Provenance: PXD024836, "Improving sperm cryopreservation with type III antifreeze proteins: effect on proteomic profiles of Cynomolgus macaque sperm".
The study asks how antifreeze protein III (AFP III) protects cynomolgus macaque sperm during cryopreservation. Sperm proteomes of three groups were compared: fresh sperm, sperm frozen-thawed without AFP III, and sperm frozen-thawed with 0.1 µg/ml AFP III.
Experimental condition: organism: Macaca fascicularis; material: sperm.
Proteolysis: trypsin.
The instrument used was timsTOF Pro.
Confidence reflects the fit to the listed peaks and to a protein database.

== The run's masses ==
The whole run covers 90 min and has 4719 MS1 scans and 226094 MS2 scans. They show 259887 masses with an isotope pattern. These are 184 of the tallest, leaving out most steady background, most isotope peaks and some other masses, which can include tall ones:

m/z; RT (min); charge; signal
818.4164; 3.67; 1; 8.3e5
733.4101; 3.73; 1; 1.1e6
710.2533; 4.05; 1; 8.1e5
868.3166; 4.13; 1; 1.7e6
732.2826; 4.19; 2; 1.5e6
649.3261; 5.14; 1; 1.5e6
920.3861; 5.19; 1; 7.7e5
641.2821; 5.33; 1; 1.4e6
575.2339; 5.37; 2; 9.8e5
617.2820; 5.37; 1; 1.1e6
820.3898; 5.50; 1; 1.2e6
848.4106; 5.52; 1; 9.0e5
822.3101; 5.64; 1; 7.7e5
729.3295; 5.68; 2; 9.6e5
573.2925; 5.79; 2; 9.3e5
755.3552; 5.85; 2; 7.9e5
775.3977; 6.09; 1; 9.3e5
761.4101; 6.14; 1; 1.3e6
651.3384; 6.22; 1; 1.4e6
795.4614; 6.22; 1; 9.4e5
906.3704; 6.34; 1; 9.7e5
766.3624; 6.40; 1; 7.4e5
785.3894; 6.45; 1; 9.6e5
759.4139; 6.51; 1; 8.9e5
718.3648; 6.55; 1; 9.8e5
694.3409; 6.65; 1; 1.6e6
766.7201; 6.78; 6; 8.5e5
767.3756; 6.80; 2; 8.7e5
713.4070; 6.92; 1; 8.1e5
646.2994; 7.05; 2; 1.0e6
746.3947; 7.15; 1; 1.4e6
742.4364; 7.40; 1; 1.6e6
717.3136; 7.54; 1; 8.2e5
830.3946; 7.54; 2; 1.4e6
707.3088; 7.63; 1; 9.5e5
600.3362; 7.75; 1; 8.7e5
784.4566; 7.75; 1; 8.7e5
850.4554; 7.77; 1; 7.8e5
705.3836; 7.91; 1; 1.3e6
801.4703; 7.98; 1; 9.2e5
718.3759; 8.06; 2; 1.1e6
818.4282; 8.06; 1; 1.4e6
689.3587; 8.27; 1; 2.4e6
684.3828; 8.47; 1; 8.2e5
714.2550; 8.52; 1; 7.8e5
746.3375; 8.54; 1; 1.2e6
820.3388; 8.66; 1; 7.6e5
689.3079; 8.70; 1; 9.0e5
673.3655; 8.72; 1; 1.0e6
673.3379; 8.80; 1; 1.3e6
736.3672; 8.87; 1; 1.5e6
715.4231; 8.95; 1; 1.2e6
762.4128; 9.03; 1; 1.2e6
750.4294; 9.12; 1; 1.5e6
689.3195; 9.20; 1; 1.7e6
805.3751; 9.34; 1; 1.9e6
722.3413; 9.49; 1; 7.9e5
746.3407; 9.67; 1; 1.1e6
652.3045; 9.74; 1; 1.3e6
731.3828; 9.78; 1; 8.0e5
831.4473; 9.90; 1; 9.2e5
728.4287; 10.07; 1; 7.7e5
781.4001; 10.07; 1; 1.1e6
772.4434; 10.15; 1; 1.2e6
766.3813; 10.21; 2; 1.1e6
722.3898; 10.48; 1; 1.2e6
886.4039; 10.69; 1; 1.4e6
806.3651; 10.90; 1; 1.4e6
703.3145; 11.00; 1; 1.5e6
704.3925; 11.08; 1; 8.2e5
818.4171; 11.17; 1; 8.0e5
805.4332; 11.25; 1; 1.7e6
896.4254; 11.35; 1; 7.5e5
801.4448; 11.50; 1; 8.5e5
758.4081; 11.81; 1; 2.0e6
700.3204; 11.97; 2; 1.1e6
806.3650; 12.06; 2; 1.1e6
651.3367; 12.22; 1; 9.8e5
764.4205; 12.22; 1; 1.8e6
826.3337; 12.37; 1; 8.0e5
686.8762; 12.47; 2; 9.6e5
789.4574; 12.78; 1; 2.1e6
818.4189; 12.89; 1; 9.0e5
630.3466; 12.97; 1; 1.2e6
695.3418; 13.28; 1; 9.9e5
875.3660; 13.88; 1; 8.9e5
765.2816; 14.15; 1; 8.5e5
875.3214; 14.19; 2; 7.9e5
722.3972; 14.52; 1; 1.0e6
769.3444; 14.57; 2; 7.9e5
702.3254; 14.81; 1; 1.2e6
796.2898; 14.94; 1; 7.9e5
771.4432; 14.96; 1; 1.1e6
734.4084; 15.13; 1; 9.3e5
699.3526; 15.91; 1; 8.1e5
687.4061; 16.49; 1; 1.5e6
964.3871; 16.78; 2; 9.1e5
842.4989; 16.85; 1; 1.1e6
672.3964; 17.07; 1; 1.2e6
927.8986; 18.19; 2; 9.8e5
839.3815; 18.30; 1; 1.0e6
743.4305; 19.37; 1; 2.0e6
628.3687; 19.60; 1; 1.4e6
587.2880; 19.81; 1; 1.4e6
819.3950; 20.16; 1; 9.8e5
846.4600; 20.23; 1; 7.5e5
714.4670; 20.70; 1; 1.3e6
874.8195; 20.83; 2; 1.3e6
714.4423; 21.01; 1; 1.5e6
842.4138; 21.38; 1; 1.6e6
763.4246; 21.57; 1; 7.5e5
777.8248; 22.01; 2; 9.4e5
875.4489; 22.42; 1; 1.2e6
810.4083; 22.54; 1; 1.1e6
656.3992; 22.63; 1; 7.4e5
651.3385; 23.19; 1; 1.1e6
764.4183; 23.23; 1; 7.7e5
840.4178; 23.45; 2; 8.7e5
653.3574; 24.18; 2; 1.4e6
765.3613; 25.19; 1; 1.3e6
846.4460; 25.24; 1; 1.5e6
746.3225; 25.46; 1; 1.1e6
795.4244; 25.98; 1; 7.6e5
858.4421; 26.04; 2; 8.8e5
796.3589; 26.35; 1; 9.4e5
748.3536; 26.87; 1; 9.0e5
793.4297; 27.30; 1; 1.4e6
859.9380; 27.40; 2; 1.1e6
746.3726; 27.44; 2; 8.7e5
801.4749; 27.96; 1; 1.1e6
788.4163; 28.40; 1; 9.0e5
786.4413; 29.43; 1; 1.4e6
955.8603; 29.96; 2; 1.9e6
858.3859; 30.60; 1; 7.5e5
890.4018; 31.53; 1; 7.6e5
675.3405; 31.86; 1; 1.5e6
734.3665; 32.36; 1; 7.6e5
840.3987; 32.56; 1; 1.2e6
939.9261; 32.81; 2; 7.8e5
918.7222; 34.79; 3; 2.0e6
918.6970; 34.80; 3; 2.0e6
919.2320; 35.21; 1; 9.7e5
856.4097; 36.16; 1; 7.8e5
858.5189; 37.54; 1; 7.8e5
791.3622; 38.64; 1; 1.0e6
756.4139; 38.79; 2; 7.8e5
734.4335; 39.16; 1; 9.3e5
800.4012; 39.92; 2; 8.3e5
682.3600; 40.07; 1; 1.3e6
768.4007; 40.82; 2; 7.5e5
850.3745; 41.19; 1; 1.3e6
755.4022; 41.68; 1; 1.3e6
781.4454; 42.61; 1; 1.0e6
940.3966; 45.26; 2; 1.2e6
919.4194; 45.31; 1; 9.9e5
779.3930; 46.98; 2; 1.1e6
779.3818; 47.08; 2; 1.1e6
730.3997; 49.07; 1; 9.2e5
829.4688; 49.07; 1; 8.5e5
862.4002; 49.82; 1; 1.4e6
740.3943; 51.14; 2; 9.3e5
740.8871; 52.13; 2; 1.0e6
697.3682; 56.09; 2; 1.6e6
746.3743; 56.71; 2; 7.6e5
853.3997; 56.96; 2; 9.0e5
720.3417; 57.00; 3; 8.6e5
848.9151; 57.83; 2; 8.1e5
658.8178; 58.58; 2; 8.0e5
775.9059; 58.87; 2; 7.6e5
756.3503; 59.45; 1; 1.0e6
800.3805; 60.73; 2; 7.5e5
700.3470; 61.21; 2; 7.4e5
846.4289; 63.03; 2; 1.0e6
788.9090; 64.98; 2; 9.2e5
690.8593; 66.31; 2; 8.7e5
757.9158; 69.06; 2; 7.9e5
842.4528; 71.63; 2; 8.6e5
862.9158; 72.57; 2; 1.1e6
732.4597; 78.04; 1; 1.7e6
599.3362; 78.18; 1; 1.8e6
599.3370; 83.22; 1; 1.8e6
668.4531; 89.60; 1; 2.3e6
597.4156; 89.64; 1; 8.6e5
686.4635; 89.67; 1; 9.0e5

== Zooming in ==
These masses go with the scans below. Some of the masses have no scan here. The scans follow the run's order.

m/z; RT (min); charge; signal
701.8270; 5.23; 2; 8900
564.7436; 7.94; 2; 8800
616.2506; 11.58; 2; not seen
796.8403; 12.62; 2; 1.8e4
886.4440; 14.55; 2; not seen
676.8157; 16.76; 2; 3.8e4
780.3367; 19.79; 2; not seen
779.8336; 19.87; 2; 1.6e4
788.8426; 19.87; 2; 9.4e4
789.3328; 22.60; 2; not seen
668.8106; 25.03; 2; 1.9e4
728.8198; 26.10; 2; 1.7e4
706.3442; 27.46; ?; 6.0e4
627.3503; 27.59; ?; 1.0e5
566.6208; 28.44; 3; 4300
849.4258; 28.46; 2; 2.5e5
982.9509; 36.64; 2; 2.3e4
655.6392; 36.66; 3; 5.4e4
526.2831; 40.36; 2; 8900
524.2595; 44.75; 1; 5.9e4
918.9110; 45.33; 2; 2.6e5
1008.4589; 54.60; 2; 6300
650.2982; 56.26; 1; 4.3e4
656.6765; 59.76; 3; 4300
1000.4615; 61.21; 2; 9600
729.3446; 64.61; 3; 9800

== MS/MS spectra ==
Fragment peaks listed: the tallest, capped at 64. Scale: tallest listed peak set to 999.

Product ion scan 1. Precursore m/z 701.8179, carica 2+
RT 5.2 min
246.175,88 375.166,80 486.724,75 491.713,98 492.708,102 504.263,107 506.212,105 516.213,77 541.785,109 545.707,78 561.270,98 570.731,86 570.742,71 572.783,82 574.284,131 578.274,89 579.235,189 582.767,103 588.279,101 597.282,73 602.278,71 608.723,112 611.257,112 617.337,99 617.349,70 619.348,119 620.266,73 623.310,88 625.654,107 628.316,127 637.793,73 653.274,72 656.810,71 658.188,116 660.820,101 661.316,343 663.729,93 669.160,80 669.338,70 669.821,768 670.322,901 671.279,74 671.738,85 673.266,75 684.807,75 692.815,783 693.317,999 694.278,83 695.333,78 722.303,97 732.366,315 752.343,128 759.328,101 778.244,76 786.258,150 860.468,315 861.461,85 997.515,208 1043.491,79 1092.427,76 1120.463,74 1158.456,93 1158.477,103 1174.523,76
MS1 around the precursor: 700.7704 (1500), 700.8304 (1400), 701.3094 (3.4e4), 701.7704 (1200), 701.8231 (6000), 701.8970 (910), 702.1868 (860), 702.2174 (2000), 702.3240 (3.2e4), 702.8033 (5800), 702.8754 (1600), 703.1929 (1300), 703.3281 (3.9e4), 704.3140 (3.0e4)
Fragment ions: y2 +VK at 246.18, y4 +EE at 504.26, y5 +L at 617.35, y6 +D at 732.37, y7 +K at 860.47, y8 +H at 997.52, y9²⁺ +M[+15.9949] at 572.78, b5 at 671.28, b9²⁺ at 579.24, b5-H2O at 653.27, b6-CH4SO at 722.30, b8-NH3²⁺ at 506.21, b9-NH3²⁺ at 570.73, b10-NH3²⁺ at 620.27, parent-CH4SO²⁺ at 669.82, parent-H2O²⁺ at 692.82, parent-NH3²⁺ at 693.32, parent-CH4SO²⁺+i at 670.32
Best match: Q[+0.9840]EM[+15.9949]HKDLEEVK (prob. 95%)

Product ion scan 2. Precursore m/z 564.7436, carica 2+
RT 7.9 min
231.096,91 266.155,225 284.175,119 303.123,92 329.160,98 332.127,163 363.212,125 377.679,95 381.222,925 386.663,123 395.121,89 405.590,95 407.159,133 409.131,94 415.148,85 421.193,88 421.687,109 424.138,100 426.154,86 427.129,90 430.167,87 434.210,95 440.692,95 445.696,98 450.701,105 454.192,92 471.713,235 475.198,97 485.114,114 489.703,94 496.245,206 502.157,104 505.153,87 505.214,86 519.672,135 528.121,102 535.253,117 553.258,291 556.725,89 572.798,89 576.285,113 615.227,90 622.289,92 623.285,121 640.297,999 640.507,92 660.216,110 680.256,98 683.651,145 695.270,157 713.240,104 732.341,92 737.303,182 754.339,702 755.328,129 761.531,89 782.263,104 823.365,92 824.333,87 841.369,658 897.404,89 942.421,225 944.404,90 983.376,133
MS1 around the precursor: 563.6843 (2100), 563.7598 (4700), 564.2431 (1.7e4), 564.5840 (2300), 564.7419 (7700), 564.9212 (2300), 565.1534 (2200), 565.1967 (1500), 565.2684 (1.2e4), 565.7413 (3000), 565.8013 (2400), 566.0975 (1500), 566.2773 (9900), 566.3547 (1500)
Fragment ions: y2 +HK at 284.18, y3 +P at 381.22, y4 +D at 496.25, y5 +G at 553.26, y6 +S at 640.30, y7 +N at 754.34, y7²⁺ at 377.68, y8 +S at 841.37, y8²⁺ at 421.19, y9 +T at 942.42, y9²⁺ at 471.71, y3-H2O at 363.21, y5-H2O at 535.25, y6-H2O at 622.29, y6-NH3 at 623.29, y7-NH3 at 737.30, y8-H2O at 823.37, y8-NH3 at 824.33, b7-H2O at 615.23, int. ET at 231.10
Best match: GETSNSGDPHK (prob. 99%)

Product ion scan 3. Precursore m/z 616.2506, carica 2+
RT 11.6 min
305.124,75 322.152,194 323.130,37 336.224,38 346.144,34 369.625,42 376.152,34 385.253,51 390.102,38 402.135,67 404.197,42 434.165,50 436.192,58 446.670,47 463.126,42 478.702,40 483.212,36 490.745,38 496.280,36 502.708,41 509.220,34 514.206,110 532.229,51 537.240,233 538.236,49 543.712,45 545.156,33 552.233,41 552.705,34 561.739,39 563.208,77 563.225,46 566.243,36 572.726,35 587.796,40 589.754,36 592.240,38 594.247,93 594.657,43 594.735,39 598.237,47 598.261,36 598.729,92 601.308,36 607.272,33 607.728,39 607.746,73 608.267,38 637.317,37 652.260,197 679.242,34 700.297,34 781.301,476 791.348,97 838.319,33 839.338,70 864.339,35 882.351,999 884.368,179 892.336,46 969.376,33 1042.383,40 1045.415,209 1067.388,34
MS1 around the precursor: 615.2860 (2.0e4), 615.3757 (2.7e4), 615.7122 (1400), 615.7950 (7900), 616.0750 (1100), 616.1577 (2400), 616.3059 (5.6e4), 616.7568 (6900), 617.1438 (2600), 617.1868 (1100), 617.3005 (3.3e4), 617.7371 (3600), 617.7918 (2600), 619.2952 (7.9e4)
Fragment ions: y3 +C[+57.0215]TR at 436.19, y4 +T at 537.24, y5 +D at 652.26, y6 +E at 781.30, y7 +T at 882.35, y8 +Y at 1045.42, y7-H2O at 864.34, y8-H2O²⁺ at 514.21, a2 at 322.15, parent-NH3²⁺ at 607.75
Best match: WYTEDTC[+57.0215]TR (prob. 99%)

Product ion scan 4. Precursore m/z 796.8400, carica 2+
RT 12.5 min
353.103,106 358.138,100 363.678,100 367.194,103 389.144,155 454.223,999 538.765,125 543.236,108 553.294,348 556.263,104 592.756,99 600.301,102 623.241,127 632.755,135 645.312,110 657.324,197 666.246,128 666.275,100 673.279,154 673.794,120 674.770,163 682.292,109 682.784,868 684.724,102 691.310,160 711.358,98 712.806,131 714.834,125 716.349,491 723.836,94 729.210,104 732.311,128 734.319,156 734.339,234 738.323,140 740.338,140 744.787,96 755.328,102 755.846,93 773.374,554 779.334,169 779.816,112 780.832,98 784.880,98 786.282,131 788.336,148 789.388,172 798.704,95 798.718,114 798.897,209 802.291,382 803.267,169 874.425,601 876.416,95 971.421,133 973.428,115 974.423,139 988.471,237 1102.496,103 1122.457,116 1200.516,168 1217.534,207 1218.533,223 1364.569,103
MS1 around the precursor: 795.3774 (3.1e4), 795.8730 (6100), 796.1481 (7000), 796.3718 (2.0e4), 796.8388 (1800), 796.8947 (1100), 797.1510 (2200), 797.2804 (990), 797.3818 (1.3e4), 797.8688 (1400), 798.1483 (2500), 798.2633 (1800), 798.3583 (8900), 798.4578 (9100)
Fragment ions: y3 +GYK at 367.19, y4 +S at 454.22, y5 +V at 553.29, y6 +Y at 716.35, y7 +G at 773.37, y8 +T at 874.43, y9 +N at 988.47, y11 +ND at 1217.53, y12 +M[+15.9949] at 1364.57, y12²⁺ at 682.78, y13²⁺ +V at 732.31, y10-H2O²⁺ at 543.24, y11-NH3 at 1200.52, b3-H2O at 358.14, b7-H2O at 802.29, b7-NH3 at 803.27, parent-NH3²⁺ at 788.34, y11+i at 1218.53
Best match: EVM[+15.9949]NDNTGYVSGYK (prob. 99%)

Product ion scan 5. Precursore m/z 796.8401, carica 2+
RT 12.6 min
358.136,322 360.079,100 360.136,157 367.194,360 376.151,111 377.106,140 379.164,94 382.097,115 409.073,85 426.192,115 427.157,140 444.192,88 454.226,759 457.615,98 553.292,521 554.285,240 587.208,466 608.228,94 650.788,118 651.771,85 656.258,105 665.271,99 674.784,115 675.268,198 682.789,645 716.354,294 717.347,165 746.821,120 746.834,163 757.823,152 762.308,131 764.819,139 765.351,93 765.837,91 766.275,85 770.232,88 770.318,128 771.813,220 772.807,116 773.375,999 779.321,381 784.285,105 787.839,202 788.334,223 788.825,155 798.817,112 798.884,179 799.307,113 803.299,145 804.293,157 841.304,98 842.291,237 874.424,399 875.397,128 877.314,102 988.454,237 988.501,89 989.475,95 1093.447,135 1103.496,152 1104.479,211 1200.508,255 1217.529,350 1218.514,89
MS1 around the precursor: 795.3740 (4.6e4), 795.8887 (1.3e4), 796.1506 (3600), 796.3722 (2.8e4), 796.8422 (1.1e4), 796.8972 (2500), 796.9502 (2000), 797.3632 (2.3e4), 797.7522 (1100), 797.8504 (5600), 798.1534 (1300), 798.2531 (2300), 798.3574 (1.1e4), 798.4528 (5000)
Same precursor as scan 4 and at about the same time. Recurring here: scan 4's y4, y5, y6, y7, y8, y9, y11 and y12²⁺.
Fragment ions: y3 +GYK at 367.19, y4 +S at 454.23, y5 +V at 553.29, y6 +Y at 716.35, y7 +G at 773.38, y8 +T at 874.42, y9 +N at 988.45, y10 +D at 1103.50, y11 +N at 1217.53, y12²⁺ +M[+15.9949] at 682.79, b3 +EVM[+15.9949] at 376.15, b8 at 877.31, y11-NH3 at 1200.51, y12-CH4SO²⁺ at 650.79, b3-H2O at 358.14, b4-CH4SO at 426.19, b5-H2O at 587.21, parent-H2O²⁺ at 787.84, parent-NH3²⁺ at 788.33, int. M[+15.9949]ND at 377.11
Best match: EVM[+15.9949]NDNTGYVSGYK (prob. 99%)

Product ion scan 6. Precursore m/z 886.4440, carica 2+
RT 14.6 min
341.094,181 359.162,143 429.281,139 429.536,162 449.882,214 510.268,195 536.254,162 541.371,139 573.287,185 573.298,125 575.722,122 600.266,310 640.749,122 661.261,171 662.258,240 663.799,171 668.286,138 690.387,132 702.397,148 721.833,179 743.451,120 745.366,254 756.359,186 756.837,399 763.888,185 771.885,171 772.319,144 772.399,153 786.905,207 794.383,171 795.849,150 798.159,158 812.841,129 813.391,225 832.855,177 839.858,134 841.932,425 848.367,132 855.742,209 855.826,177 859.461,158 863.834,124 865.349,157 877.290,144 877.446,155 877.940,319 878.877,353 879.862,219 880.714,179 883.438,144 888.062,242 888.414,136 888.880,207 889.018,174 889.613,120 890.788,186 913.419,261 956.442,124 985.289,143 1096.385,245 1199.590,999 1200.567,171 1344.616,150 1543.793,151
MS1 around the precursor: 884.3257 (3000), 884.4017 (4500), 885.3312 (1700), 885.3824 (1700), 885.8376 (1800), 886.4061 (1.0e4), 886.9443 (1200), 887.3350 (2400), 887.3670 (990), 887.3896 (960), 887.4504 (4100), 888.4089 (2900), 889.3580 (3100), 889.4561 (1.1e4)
Fragment ions: y5 at 541.37, y8 +ASC[+57.0215] at 859.46, y11 +PQD at 1199.59, y14²⁺ +QSK at 771.89, b5 at 573.30, b8 +PQD at 913.42, b10²⁺ +AS at 536.25, b12 +C[+57.0215]L at 1344.62, b15²⁺ +PAL at 813.39, b12-H2O²⁺ at 663.80, parent-H2O²⁺ at 877.45, parent-NH3²⁺ at 877.94
Best match: TQQSKPQDASC[+57.0215]LPALK (prob. 90%)

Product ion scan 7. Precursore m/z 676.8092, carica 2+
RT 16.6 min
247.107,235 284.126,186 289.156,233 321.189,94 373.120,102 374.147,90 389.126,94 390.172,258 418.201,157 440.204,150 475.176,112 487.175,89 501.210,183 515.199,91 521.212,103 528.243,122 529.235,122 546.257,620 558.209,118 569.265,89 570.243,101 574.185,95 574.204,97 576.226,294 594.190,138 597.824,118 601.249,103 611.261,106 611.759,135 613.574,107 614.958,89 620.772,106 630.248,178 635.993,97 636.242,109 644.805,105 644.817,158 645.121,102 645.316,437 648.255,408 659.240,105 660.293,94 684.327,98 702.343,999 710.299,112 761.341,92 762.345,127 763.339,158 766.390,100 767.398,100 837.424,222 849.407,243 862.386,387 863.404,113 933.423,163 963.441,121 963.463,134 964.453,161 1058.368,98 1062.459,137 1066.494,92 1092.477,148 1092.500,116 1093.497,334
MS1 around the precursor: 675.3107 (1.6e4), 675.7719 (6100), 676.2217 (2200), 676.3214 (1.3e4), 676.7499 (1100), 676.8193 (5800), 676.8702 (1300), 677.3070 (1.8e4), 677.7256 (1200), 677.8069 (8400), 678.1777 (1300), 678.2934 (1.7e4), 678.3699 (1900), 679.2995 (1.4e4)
Fragment ions: y2 +NR at 289.16, y3 +E at 418.20, y4 +Q at 546.26, y5 +V at 645.32, y6 +G at 702.34, y7 +F at 849.41, y8 +N at 963.46, y9 +E at 1092.50, b3 +LM[+15.9949]E at 390.17, y4-H2O at 528.24, y4-NH3 at 529.24, y6-H2O at 684.33, y10-H2O²⁺ at 611.26, y10-NH3²⁺ at 611.76, b4-NH3 at 487.18
Best match: LM[+15.9949]ENFGVQENR (prob. 99%)

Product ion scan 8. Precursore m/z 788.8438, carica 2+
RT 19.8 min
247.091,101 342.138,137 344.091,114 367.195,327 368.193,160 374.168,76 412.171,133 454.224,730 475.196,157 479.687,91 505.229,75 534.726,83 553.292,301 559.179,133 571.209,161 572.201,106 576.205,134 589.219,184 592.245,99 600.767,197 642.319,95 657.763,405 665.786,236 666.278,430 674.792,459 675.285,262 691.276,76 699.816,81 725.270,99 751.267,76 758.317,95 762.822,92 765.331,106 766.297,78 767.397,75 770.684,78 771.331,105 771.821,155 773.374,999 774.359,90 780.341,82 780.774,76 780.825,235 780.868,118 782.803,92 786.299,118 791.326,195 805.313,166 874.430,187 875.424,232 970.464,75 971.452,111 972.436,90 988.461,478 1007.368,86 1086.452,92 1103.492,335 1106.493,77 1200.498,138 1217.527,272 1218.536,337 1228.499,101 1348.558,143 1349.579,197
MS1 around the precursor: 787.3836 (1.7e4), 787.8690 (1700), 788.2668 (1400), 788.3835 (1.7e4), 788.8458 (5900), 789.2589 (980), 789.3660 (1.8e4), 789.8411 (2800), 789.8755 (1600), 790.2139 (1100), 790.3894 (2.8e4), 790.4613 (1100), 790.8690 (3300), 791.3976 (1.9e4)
Compared with scan 4, this peptide measures about 15.99 Da lighter. Shared peaks include that scan's y3, y4, y5, y7, y8, y9 and y11. Shifted by that mass, divided by the ion's charge: scan 4's y12 to 1348.56, y12²⁺ to 674.79.
Fragment ions: y3 +GYK at 367.20, y4 +S at 454.22, y5 +V at 553.29, y7 +GY at 773.37, y8 +T at 874.43, y9 +N at 988.46, y10 +D at 1103.49, y11 +N at 1217.53, y12 +M at 1348.56, y12²⁺ at 674.79, b5 at 589.22, y9-H2O at 970.46, y9-NH3 at 971.45, y10-NH3 at 1086.45, y11-NH3 at 1200.50, y11-NH3²⁺ at 600.77, y12-H2O²⁺ at 665.79, y12-NH3²⁺ at 666.28, b3-H2O at 342.14, b5-H2O at 571.21, b5-NH3 at 572.20, b7-H2O at 786.30, b9-NH3 at 1007.37, parent-NH3²⁺ at 780.34, y11+i at 1218.54
Best match: EVMNDNTGYVSGYK (prob. 99%)

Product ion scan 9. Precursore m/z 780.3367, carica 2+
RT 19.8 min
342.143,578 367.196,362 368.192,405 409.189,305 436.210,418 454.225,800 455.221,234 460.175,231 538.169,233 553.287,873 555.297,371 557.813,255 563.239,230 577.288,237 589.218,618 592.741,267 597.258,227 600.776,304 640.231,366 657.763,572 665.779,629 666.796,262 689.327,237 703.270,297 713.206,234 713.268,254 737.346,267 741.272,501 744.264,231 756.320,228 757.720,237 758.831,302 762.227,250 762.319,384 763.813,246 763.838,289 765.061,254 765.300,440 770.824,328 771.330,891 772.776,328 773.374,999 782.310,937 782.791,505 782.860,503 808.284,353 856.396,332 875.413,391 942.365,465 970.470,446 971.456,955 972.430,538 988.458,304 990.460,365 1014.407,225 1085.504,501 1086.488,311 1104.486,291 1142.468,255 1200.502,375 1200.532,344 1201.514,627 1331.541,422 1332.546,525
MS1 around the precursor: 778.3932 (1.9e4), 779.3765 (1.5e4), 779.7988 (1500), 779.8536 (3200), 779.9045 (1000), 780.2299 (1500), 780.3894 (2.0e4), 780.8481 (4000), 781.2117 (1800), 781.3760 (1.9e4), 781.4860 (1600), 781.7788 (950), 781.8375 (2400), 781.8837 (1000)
Fragment ions: y3 +GYK at 367.20, y4 +S at 454.23, y5 +V at 553.29, y7 +GY at 773.37, y9 +NT at 988.46, y11 +N[-17.0265]D at 1200.50, y12 +M at 1331.54, y4-H2O at 436.21, y12-NH3²⁺ at 657.76, b3-H2O at 342.14, parent-H2O²⁺ at 771.33, y12+i at 1332.55
Best match: EVMN[-17.0265]DNTGYVSGYK (prob. 35%)

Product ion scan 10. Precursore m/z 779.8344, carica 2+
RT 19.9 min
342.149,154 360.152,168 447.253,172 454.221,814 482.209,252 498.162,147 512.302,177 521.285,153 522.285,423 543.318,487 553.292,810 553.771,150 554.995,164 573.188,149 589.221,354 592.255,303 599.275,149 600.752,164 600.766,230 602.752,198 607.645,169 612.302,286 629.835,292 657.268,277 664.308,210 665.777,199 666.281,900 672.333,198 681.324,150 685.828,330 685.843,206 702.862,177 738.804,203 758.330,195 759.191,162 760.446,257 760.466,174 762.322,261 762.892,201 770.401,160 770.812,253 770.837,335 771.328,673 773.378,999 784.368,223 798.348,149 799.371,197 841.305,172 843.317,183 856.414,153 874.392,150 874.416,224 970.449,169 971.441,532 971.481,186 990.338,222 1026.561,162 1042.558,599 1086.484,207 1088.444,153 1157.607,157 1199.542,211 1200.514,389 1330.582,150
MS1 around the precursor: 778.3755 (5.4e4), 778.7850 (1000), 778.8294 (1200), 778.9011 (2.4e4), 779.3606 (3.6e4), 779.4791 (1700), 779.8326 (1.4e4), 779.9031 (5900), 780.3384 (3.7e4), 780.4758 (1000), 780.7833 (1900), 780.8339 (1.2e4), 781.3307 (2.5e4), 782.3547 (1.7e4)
Compared with scan 8, the neutral mass is about 18.02 Da lighter. Recurring here: that scan's b5, y4, y5 and y7. Shifted by that mass, divided by the ion's charge: that scan's y8 to 856.41, y9 to 970.45, y12²⁺ to 665.78.
Fragment ions: y4 at 454.22, y5 +V at 553.29, y7 +GY at 773.38, y8 +T[-18.0106] at 856.41, y9 +N at 970.45, y11 +ND at 1199.54, y12 +M at 1330.58, y12²⁺ at 665.78, b3 +EVM at 360.15, b5 +ND at 589.22, b8 +NT[-18.0106]G at 843.32, y12-NH3²⁺ at 657.27, b3-H2O at 342.15, b10-NH3 at 1088.44, parent-H2O²⁺ at 770.84, parent-NH3²⁺ at 771.33
Best match: EVMNDNT[-18.0106]GYVSGYK (prob. 80%)

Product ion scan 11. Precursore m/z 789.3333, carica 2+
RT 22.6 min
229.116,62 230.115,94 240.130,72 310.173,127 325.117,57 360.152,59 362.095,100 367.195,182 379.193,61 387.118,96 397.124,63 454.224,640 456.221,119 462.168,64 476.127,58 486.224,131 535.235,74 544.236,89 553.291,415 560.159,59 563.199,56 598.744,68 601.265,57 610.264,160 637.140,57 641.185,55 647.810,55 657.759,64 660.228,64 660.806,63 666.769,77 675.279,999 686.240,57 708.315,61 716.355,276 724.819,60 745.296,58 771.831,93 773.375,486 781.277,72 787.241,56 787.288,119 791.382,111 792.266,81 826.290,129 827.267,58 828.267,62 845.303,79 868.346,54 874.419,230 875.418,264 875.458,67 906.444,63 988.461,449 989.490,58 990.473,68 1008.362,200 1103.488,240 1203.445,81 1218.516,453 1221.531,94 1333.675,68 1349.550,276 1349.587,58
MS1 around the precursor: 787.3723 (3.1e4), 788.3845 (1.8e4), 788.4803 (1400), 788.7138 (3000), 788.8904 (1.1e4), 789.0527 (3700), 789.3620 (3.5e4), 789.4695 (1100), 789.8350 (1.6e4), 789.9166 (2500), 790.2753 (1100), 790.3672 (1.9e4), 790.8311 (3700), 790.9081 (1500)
Relative to scan 8, this peptide measures about 0.98 Da heavier. Shared peaks include that scan's y3, y4, y5, y7, y8, y9 and y10. Moved by the same mass, divided by the ion's charge: scan 8's y11 to 1218.52, y12 to 1349.55, y12²⁺ to 675.28.
Fragment ions: y2 +YK at 310.17, y3 +G at 367.20, y4 +S at 454.22, y5 +V at 553.29, y6 +Y at 716.36, y7 +G at 773.38, y8 +T at 874.42, y9 +N at 988.46, y10 +D at 1103.49, y11 +N[+0.9840] at 1218.52, y12 +M at 1349.55, y12²⁺ at 675.28, y13²⁺ +V at 724.82, b2 +EV at 229.12, b3 +M at 360.15, y9-NH3²⁺ at 486.22, y12-NH3²⁺ at 666.77, b6-H2O at 686.24, b7-H2O at 787.29, b9-NH3 at 1008.36, int. MN[+0.9840]D at 362.10
Best match: EVMN[+0.9840]DNTGYVSGYK (prob. 99%)

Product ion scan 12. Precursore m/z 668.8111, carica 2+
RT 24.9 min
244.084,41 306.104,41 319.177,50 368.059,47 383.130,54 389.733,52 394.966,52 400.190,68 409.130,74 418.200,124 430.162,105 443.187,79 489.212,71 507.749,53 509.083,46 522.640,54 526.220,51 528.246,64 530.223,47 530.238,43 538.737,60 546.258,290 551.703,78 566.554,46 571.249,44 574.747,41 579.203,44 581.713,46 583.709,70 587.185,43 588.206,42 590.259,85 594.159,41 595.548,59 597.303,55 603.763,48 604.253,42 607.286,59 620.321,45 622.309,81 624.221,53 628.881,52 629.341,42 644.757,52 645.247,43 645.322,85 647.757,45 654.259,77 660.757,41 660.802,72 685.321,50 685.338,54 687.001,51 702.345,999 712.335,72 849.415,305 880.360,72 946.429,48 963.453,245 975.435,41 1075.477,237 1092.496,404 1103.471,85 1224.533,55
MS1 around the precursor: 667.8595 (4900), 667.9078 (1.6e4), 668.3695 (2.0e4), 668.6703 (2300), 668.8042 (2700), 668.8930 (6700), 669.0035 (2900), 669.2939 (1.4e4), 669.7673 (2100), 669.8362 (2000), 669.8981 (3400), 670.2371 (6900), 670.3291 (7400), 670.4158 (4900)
Against scan 7, the neutral mass is about 16.00 Da lighter. The peaks in common include scan 7's y3, y4, y5, y6, y7, y8 and y9.
Fragment ions: y3 +ENR at 418.20, y4 +Q at 546.26, y5 +V at 645.32, y6 +G at 702.35, y7 +F at 849.42, y8 +N at 963.45, y9 +E at 1092.50, y3-H2O at 400.19, y4-H2O at 528.25, y6-NH3 at 685.32, y8-NH3 at 946.43, y9-NH3 at 1075.48, y10-NH3²⁺ at 603.76
Best match: LMENFGVQENR (prob. 99%)

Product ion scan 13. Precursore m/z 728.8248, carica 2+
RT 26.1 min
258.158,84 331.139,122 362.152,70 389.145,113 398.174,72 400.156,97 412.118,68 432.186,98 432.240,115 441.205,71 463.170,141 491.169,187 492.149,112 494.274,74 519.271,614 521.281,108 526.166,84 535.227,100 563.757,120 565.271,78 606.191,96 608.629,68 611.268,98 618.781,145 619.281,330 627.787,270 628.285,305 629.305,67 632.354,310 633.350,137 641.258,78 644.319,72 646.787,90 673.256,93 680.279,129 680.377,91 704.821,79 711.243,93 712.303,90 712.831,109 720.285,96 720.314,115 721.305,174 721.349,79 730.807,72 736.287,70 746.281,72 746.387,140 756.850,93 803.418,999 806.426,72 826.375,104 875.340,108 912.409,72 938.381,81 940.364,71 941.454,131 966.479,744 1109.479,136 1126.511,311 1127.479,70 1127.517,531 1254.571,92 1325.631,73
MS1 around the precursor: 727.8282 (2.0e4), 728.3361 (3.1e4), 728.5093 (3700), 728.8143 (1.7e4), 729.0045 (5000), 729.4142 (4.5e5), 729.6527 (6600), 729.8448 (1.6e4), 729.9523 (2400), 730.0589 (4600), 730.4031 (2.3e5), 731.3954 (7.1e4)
Fragment ions: y4 at 432.24, y5 +S at 519.27, y6 +I at 632.35, y7 +N at 746.39, y8 +G at 803.42, y9 +Y at 966.48, y10 +C[+57.0215] at 1126.51, y10²⁺ at 563.76, y11 +Q at 1254.57, y11²⁺ at 627.79, b3 +MAQ at 331.14, b4 +C[+57.0215] at 491.17, b6 +YG at 711.24, b8 +NI at 938.38, y10-NH3 at 1109.48, y11-H2O²⁺ at 618.78, y11-NH3²⁺ at 619.28, parent-NH3²⁺ at 720.31, y11²⁺+i at 628.29
Best match: MAQC[+57.0215]YGNISDLGK (prob. 99%)

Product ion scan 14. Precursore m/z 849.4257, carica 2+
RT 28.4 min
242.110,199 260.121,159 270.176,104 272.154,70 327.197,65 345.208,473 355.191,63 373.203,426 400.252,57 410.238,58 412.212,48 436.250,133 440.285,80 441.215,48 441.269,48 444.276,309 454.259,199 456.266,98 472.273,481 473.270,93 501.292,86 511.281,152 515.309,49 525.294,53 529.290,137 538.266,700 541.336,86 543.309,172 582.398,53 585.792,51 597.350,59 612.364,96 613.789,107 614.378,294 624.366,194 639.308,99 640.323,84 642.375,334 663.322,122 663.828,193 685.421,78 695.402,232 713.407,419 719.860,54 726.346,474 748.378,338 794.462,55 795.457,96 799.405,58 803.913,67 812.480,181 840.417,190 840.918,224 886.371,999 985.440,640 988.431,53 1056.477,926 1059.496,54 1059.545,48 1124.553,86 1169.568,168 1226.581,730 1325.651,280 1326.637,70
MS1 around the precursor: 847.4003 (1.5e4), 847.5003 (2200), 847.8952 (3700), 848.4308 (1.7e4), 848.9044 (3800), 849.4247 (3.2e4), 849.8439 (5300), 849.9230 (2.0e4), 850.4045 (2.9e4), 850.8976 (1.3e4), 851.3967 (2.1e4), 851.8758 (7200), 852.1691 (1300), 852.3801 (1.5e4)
Fragment ions: y3 +HER at 441.22, y4 +P at 538.27, y5 +T at 639.31, y6 +S at 726.35, y7 +C[+57.0215] at 886.37, y8 +V at 985.44, y9 +A at 1056.48, y10 +L at 1169.57, y11 +G at 1226.58, y11²⁺ at 613.79, y12 +V at 1325.65, y12²⁺ at 663.32, y13²⁺ +L at 719.86, y14²⁺ +G at 748.38, b3 +TTG at 260.12, b4 +L at 373.20, b5 +V at 472.27, b6 +G at 529.29, b7 +L at 642.38, b8 +A at 713.41, b9 +V at 812.48, b11 +C[+57.0215]S at 1059.55, b3-H2O at 242.11, b4-H2O at 355.19, b5-H2O at 454.26, b6-H2O at 511.28, b7-H2O at 624.37, b8-H2O at 695.40, b9-H2O at 794.46, a4 at 345.21, a5 at 444.28, a7 at 614.38, a8 at 685.42, parent-H2O²⁺ at 840.42, parent-NH3²⁺ at 840.92, int. GLV at 270.18, int. GLVG at 327.20, y12²⁺+i at 663.83
Best match: TTGLVGLAVC[+57.0215]STPHER (prob. 99%)

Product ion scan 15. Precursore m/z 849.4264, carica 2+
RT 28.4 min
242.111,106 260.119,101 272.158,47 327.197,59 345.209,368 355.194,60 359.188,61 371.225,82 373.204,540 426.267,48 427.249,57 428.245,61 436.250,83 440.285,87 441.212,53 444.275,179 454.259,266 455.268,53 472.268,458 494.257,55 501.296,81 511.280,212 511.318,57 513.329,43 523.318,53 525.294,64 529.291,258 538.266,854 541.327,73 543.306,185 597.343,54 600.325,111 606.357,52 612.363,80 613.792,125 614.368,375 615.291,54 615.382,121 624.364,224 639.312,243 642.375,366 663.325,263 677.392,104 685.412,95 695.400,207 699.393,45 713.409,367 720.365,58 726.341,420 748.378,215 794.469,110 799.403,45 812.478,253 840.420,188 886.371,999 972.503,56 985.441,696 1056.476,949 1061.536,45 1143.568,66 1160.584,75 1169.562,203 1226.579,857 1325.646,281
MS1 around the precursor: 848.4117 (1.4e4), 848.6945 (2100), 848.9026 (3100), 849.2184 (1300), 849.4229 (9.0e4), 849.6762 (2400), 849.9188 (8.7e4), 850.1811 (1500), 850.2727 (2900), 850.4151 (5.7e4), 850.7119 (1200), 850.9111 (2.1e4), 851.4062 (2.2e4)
The same precursor as scan 14 and at about the same time. Recurring here: that scan's y8, y9, y10, y11, y11²⁺, y12, y12²⁺ and y14²⁺.
Fragment ions: y3 +HER at 441.21, y4 +P at 538.27, y5 +T at 639.31, y6 +S at 726.34, y7 +C[+57.0215] at 886.37, y8 +V at 985.44, y9 +A at 1056.48, y10 +L at 1169.56, y11 +G at 1226.58, y11²⁺ at 613.79, y12 +V at 1325.65, y12²⁺ at 663.33, y14²⁺ +GL at 748.38, b3 +TTG at 260.12, b4 +L at 373.20, b5 +V at 472.27, b6 +G at 529.29, b7 +L at 642.38, b8 +A at 713.41, b9 +V at 812.48, b10 +C[+57.0215] at 972.50, b12 +ST at 1160.58, b3-H2O at 242.11, b4-H2O at 355.19, b5-H2O at 454.26, b6-H2O at 511.28, b7-H2O at 624.36, b8-H2O at 695.40, b9-H2O at 794.47, a4 at 345.21, a5 at 444.28, a6 at 501.30, a8 at 685.41, parent-H2O²⁺ at 840.42, int. TGL at 272.16, int. GLVG at 327.20, int. TGLV at 371.23
Best match: TTGLVGLAVC[+57.0215]STPHER (prob. 99%)

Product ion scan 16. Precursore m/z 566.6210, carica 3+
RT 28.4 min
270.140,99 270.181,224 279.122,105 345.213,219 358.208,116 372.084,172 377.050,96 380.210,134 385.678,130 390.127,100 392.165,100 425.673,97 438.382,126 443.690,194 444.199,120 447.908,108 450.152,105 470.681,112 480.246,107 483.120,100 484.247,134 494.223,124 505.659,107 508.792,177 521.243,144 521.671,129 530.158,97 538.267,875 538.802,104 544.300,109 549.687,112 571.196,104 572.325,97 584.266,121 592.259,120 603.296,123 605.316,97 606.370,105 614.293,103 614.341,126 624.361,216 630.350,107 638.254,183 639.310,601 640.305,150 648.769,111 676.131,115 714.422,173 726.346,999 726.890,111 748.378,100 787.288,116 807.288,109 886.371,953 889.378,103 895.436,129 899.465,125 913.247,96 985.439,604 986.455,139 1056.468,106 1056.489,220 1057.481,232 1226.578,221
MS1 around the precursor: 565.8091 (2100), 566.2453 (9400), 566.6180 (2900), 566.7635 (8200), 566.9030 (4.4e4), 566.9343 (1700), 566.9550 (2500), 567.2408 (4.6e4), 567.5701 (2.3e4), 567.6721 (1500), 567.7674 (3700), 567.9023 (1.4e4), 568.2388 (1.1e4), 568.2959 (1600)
Same neutral mass as scan 15, in a different charge state and at about the same time. Shared peaks include that scan's y4, y5, y6, y7, y8, y9, y11 and y14²⁺.
Fragment ions: y4 at 538.27, y5 +T at 639.31, y6 +S at 726.35, y7 +C[+57.0215] at 886.37, y7²⁺ at 443.69, y8 +V at 985.44, y9 +A at 1056.47, y11 +GL at 1226.58, y13³⁺ +LV at 480.25, y14²⁺ +G at 748.38, y4-NH3 at 521.24, b7-H2O at 624.36
Best match: TTGLVGLAVC[+57.0215]STPHER (prob. 99%)

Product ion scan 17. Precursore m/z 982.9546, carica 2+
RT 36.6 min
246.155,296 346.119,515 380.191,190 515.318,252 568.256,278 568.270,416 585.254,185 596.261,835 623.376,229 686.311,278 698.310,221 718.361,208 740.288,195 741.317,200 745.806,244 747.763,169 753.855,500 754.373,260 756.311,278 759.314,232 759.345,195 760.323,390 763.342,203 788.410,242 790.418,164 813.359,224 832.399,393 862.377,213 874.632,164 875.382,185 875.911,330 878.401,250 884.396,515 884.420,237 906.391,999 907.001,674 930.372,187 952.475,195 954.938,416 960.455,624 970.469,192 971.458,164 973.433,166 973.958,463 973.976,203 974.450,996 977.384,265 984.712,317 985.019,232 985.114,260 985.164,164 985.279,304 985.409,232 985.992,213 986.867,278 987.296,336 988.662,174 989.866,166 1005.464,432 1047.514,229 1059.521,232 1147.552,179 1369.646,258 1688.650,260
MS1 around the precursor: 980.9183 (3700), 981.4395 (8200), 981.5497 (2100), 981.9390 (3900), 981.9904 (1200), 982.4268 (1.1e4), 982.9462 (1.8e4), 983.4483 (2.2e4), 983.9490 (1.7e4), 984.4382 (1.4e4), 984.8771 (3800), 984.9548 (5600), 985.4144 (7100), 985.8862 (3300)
Fragment ions: y2 +AR at 246.16, y6 at 718.36, y7 +N at 832.40, y8 +Q at 960.46, y9 +V at 1059.52, y11 +YF at 1369.65, y12²⁺ +H at 753.86, b3 +SEE at 346.12, b5 +LH at 596.26, b6 +Y at 759.31, b7 +F at 906.39, b8 +V at 1005.46, b6-H2O at 741.32, a5 at 568.27, a7 at 878.40, parent-H2O²⁺ at 973.96, parent-NH3²⁺ at 974.45, int. ELH at 380.19
Best match: SEELHYFVQNHFTSAR (prob. 99%)

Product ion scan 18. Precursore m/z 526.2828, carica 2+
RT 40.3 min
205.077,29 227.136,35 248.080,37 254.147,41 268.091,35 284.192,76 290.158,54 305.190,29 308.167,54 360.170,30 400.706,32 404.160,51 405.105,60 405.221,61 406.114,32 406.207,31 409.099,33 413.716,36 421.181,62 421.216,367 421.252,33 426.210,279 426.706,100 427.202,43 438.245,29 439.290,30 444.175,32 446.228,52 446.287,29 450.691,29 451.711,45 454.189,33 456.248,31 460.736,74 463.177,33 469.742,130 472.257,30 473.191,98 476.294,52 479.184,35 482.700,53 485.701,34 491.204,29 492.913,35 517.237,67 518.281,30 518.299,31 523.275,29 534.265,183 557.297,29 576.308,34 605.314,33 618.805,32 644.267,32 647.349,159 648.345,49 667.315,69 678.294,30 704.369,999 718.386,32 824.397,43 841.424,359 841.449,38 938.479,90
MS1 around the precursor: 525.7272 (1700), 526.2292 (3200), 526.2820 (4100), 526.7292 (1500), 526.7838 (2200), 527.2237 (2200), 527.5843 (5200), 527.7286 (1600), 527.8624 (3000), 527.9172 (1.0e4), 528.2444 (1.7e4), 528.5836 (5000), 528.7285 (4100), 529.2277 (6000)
Fragment ions: y3 +MDR at 421.18, y4 +I at 534.27, y5 +L at 647.35, y6 +G at 704.37, y7 +H at 841.42, y7²⁺ at 421.22, y8 +P at 938.48, y8²⁺ at 469.74, b4 at 405.22, b5 +L at 518.30, y3-NH3 at 404.16, y4-NH3 at 517.24, y7-NH3 at 824.40, y8-H2O²⁺ at 460.74, int. GLI at 284.19, int. HGL at 308.17, int. HGLI at 421.25
Best match: IPHGLIMDR (prob. 99%)

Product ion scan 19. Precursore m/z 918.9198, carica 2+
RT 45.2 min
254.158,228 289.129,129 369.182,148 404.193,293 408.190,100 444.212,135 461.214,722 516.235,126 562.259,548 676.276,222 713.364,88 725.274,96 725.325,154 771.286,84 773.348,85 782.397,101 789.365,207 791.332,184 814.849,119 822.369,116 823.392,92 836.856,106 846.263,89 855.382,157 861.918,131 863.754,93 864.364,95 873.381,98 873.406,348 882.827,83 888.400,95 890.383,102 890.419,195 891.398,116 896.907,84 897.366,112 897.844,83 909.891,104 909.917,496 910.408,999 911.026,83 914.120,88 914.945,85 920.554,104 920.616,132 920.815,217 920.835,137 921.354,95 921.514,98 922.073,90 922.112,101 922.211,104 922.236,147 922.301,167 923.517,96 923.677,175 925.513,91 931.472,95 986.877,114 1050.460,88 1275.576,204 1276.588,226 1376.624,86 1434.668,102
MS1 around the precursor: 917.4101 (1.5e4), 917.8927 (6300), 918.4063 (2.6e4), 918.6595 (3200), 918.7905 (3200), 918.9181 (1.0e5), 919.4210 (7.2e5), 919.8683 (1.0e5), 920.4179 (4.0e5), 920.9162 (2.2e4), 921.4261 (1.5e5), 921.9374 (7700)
Fragment ions: y3 +PC[+57.0215]K at 404.19, y4 +G at 461.21, y5 +T at 562.26, y6 +Y at 725.33, y7 +P at 822.37, b2 +RP at 254.16, b3 +D at 369.18, b5 +FC[+57.0215] at 676.28, b6 +L at 789.37, b10 at 1275.58, b11 +T at 1376.62, y2-H2O at 289.13, y9-NH3²⁺ at 516.24, b14-H2O²⁺ at 836.86, parent-H2O²⁺ at 909.92, parent-NH3²⁺ at 910.41, b10+i at 1276.59
Best match: RPDFC[+57.0215]LEPPYTGPC[+57.0215]K (prob. 99%)

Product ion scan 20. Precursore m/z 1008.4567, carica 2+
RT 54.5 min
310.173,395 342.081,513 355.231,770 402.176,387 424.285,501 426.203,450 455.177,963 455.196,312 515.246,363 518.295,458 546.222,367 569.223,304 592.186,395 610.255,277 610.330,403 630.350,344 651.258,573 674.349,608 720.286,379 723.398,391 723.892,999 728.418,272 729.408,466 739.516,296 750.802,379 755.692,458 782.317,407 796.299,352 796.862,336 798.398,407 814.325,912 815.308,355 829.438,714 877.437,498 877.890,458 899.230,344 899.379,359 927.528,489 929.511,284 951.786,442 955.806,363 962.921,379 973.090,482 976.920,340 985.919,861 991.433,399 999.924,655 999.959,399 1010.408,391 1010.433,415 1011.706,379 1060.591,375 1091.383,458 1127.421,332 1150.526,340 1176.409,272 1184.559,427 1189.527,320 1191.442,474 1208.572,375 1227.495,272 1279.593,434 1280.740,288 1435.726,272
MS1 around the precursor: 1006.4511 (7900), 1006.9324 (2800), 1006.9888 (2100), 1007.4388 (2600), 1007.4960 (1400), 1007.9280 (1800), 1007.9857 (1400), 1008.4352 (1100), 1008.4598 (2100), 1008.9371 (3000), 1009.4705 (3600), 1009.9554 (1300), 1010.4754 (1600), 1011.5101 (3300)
Fragment ions: y2 +YK at 310.17, y7 at 815.31, b4 at 355.23, b9 at 927.53, b6-H2O at 610.33, b11-NH3 at 1184.56, parent-NH3²⁺ at 999.96
Best match: ALGLLC[+57.0215]VVTNC[+57.0215]GEGM[+15.9949]DYK (prob. 60%)

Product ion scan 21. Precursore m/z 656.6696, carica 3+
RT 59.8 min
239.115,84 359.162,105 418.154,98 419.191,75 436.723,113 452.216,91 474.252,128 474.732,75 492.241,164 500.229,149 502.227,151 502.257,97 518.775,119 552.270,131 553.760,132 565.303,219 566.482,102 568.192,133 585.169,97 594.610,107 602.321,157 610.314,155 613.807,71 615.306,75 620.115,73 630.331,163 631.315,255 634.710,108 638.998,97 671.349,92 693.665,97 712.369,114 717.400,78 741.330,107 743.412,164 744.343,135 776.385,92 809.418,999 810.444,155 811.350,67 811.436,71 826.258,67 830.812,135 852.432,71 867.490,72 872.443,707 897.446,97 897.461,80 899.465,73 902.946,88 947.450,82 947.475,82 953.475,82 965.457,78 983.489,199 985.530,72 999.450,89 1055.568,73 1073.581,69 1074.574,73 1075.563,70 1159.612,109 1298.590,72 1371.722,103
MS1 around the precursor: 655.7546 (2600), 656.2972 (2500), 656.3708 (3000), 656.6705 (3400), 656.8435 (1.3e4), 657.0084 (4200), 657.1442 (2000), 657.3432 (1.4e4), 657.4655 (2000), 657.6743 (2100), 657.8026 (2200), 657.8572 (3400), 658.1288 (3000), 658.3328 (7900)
Fragment ions: y3 +NYR at 452.22, y4 +L at 565.30, y5 +F at 712.37, y6 +P at 809.42, y8 +SS at 983.49, y8²⁺ at 492.24, b5 at 630.33, b6 +L at 743.41, b7 +E at 872.44, b7²⁺ at 436.72, b8 +I at 985.53, b10 +SS at 1159.61, b15²⁺ at 897.46, int. SSPF at 419.19, int. PEQF at 502.23, int. PEQFL at 615.31
Best match: KPEQFLEISSPFLNYR (prob. 99%)

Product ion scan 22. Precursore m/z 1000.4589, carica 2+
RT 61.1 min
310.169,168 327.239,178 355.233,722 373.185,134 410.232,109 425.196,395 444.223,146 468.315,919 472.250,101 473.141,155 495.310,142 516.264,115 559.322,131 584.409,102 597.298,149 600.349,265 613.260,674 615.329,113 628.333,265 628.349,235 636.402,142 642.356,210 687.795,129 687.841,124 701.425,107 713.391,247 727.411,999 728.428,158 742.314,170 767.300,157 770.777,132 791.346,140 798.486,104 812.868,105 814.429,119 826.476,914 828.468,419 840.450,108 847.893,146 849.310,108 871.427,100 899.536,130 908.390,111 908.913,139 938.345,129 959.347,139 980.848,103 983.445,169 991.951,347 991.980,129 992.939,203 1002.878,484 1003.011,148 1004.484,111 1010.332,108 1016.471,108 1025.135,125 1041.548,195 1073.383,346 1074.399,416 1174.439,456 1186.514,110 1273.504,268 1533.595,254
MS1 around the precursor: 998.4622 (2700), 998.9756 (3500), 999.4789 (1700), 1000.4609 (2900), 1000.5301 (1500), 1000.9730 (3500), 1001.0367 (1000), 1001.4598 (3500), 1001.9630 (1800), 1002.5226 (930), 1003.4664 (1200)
Fragment ions: y2 +YK at 310.17, y3 +D at 425.20, y5 +GM at 613.26, y6 +E at 742.31, y8 +C[+57.0215]G at 959.35, y9 +N at 1073.38, y10 +T at 1174.44, y11 +V at 1273.50, y16²⁺ at 908.39, b4 at 355.23, b5 +L at 468.32, b6 +C[+57.0215] at 628.35, b7 +V at 727.41, b8 +V at 826.48, b10 +TN at 1041.55, a6 at 600.35, a8 at 798.49, parent-NH3²⁺ at 991.95, int. LC[+57.0215]V at 373.19, int. GLLC[+57.0215] at 444.22
Best match: ALGLLC[+57.0215]VVTNC[+57.0215]GEGMDYK (prob. 99%)

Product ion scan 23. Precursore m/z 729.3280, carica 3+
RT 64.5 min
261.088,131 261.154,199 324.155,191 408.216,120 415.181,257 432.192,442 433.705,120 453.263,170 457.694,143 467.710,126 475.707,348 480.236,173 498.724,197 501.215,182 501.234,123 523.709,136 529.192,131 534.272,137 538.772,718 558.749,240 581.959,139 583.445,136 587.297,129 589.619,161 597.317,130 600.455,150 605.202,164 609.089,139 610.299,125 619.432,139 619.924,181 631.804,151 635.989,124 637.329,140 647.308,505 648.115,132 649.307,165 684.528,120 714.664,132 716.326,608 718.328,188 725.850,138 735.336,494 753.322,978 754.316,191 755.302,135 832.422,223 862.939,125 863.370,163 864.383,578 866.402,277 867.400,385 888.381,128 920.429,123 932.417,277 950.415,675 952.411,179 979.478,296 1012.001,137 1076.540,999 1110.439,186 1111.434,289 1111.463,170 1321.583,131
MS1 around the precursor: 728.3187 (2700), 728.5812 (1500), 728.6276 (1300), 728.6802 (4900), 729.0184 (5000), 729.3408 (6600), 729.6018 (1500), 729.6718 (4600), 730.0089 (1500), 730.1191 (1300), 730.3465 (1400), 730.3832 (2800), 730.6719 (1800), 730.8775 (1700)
Fragment ions: y2 +NK at 261.15, y6 at 753.32, y7 +L at 866.40, y7²⁺ at 433.71, y8 +L at 979.48, y9 +P at 1076.54, y9²⁺ at 538.77, b5 at 647.31, b5²⁺ at 324.16, b7 +SE at 863.37, b7²⁺ at 432.19, b8 +S at 950.42, b8²⁺ at 475.71, b9 +C[+57.0215] at 1110.44, b6-H2O at 716.33, int. EM at 261.09, int. PLLE at 453.26
Best match: RIDDFSESC[+57.0215]PLLEMMTNK (prob. 90%)

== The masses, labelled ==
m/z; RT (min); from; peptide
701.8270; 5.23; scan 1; Q[+0.9840]EM[+15.9949]HKDLEEVK
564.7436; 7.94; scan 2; GETSNSGDPHK
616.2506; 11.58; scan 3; WYTEDTC[+57.0215]TR
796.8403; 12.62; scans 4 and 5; EVM[+15.9949]NDNTGYVSGYK
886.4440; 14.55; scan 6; TQQSKPQDASC[+57.0215]LPALK
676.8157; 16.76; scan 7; LM[+15.9949]ENFGVQENR
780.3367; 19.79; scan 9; EVMN[-17.0265]DNTGYVSGYK (only a guess)
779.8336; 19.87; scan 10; EVMNDNT[-18.0106]GYVSGYK (uncertain)
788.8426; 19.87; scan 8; EVMNDNTGYVSGYK
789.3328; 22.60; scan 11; EVMN[+0.9840]DNTGYVSGYK
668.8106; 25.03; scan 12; LMENFGVQENR
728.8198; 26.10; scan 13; MAQC[+57.0215]YGNISDLGK
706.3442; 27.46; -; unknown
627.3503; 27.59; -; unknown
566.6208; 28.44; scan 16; TTGLVGLAVC[+57.0215]STPHER
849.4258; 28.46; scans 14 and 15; TTGLVGLAVC[+57.0215]STPHER
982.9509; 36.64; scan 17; SEELHYFVQNHFTSAR
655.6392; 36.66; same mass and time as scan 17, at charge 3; SEELHYFVQNHFTSAR
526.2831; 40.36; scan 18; IPHGLIMDR
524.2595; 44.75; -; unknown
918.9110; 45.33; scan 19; RPDFC[+57.0215]LEPPYTGPC[+57.0215]K
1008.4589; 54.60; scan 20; ALGLLC[+57.0215]VVTNC[+57.0215]GEGM[+15.9949]DYK (uncertain)
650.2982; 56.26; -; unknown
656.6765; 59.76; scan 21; KPEQFLEISSPFLNYR
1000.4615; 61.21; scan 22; ALGLLC[+57.0215]VVTNC[+57.0215]GEGMDYK
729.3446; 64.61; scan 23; RIDDFSESC[+57.0215]PLLEMMTNK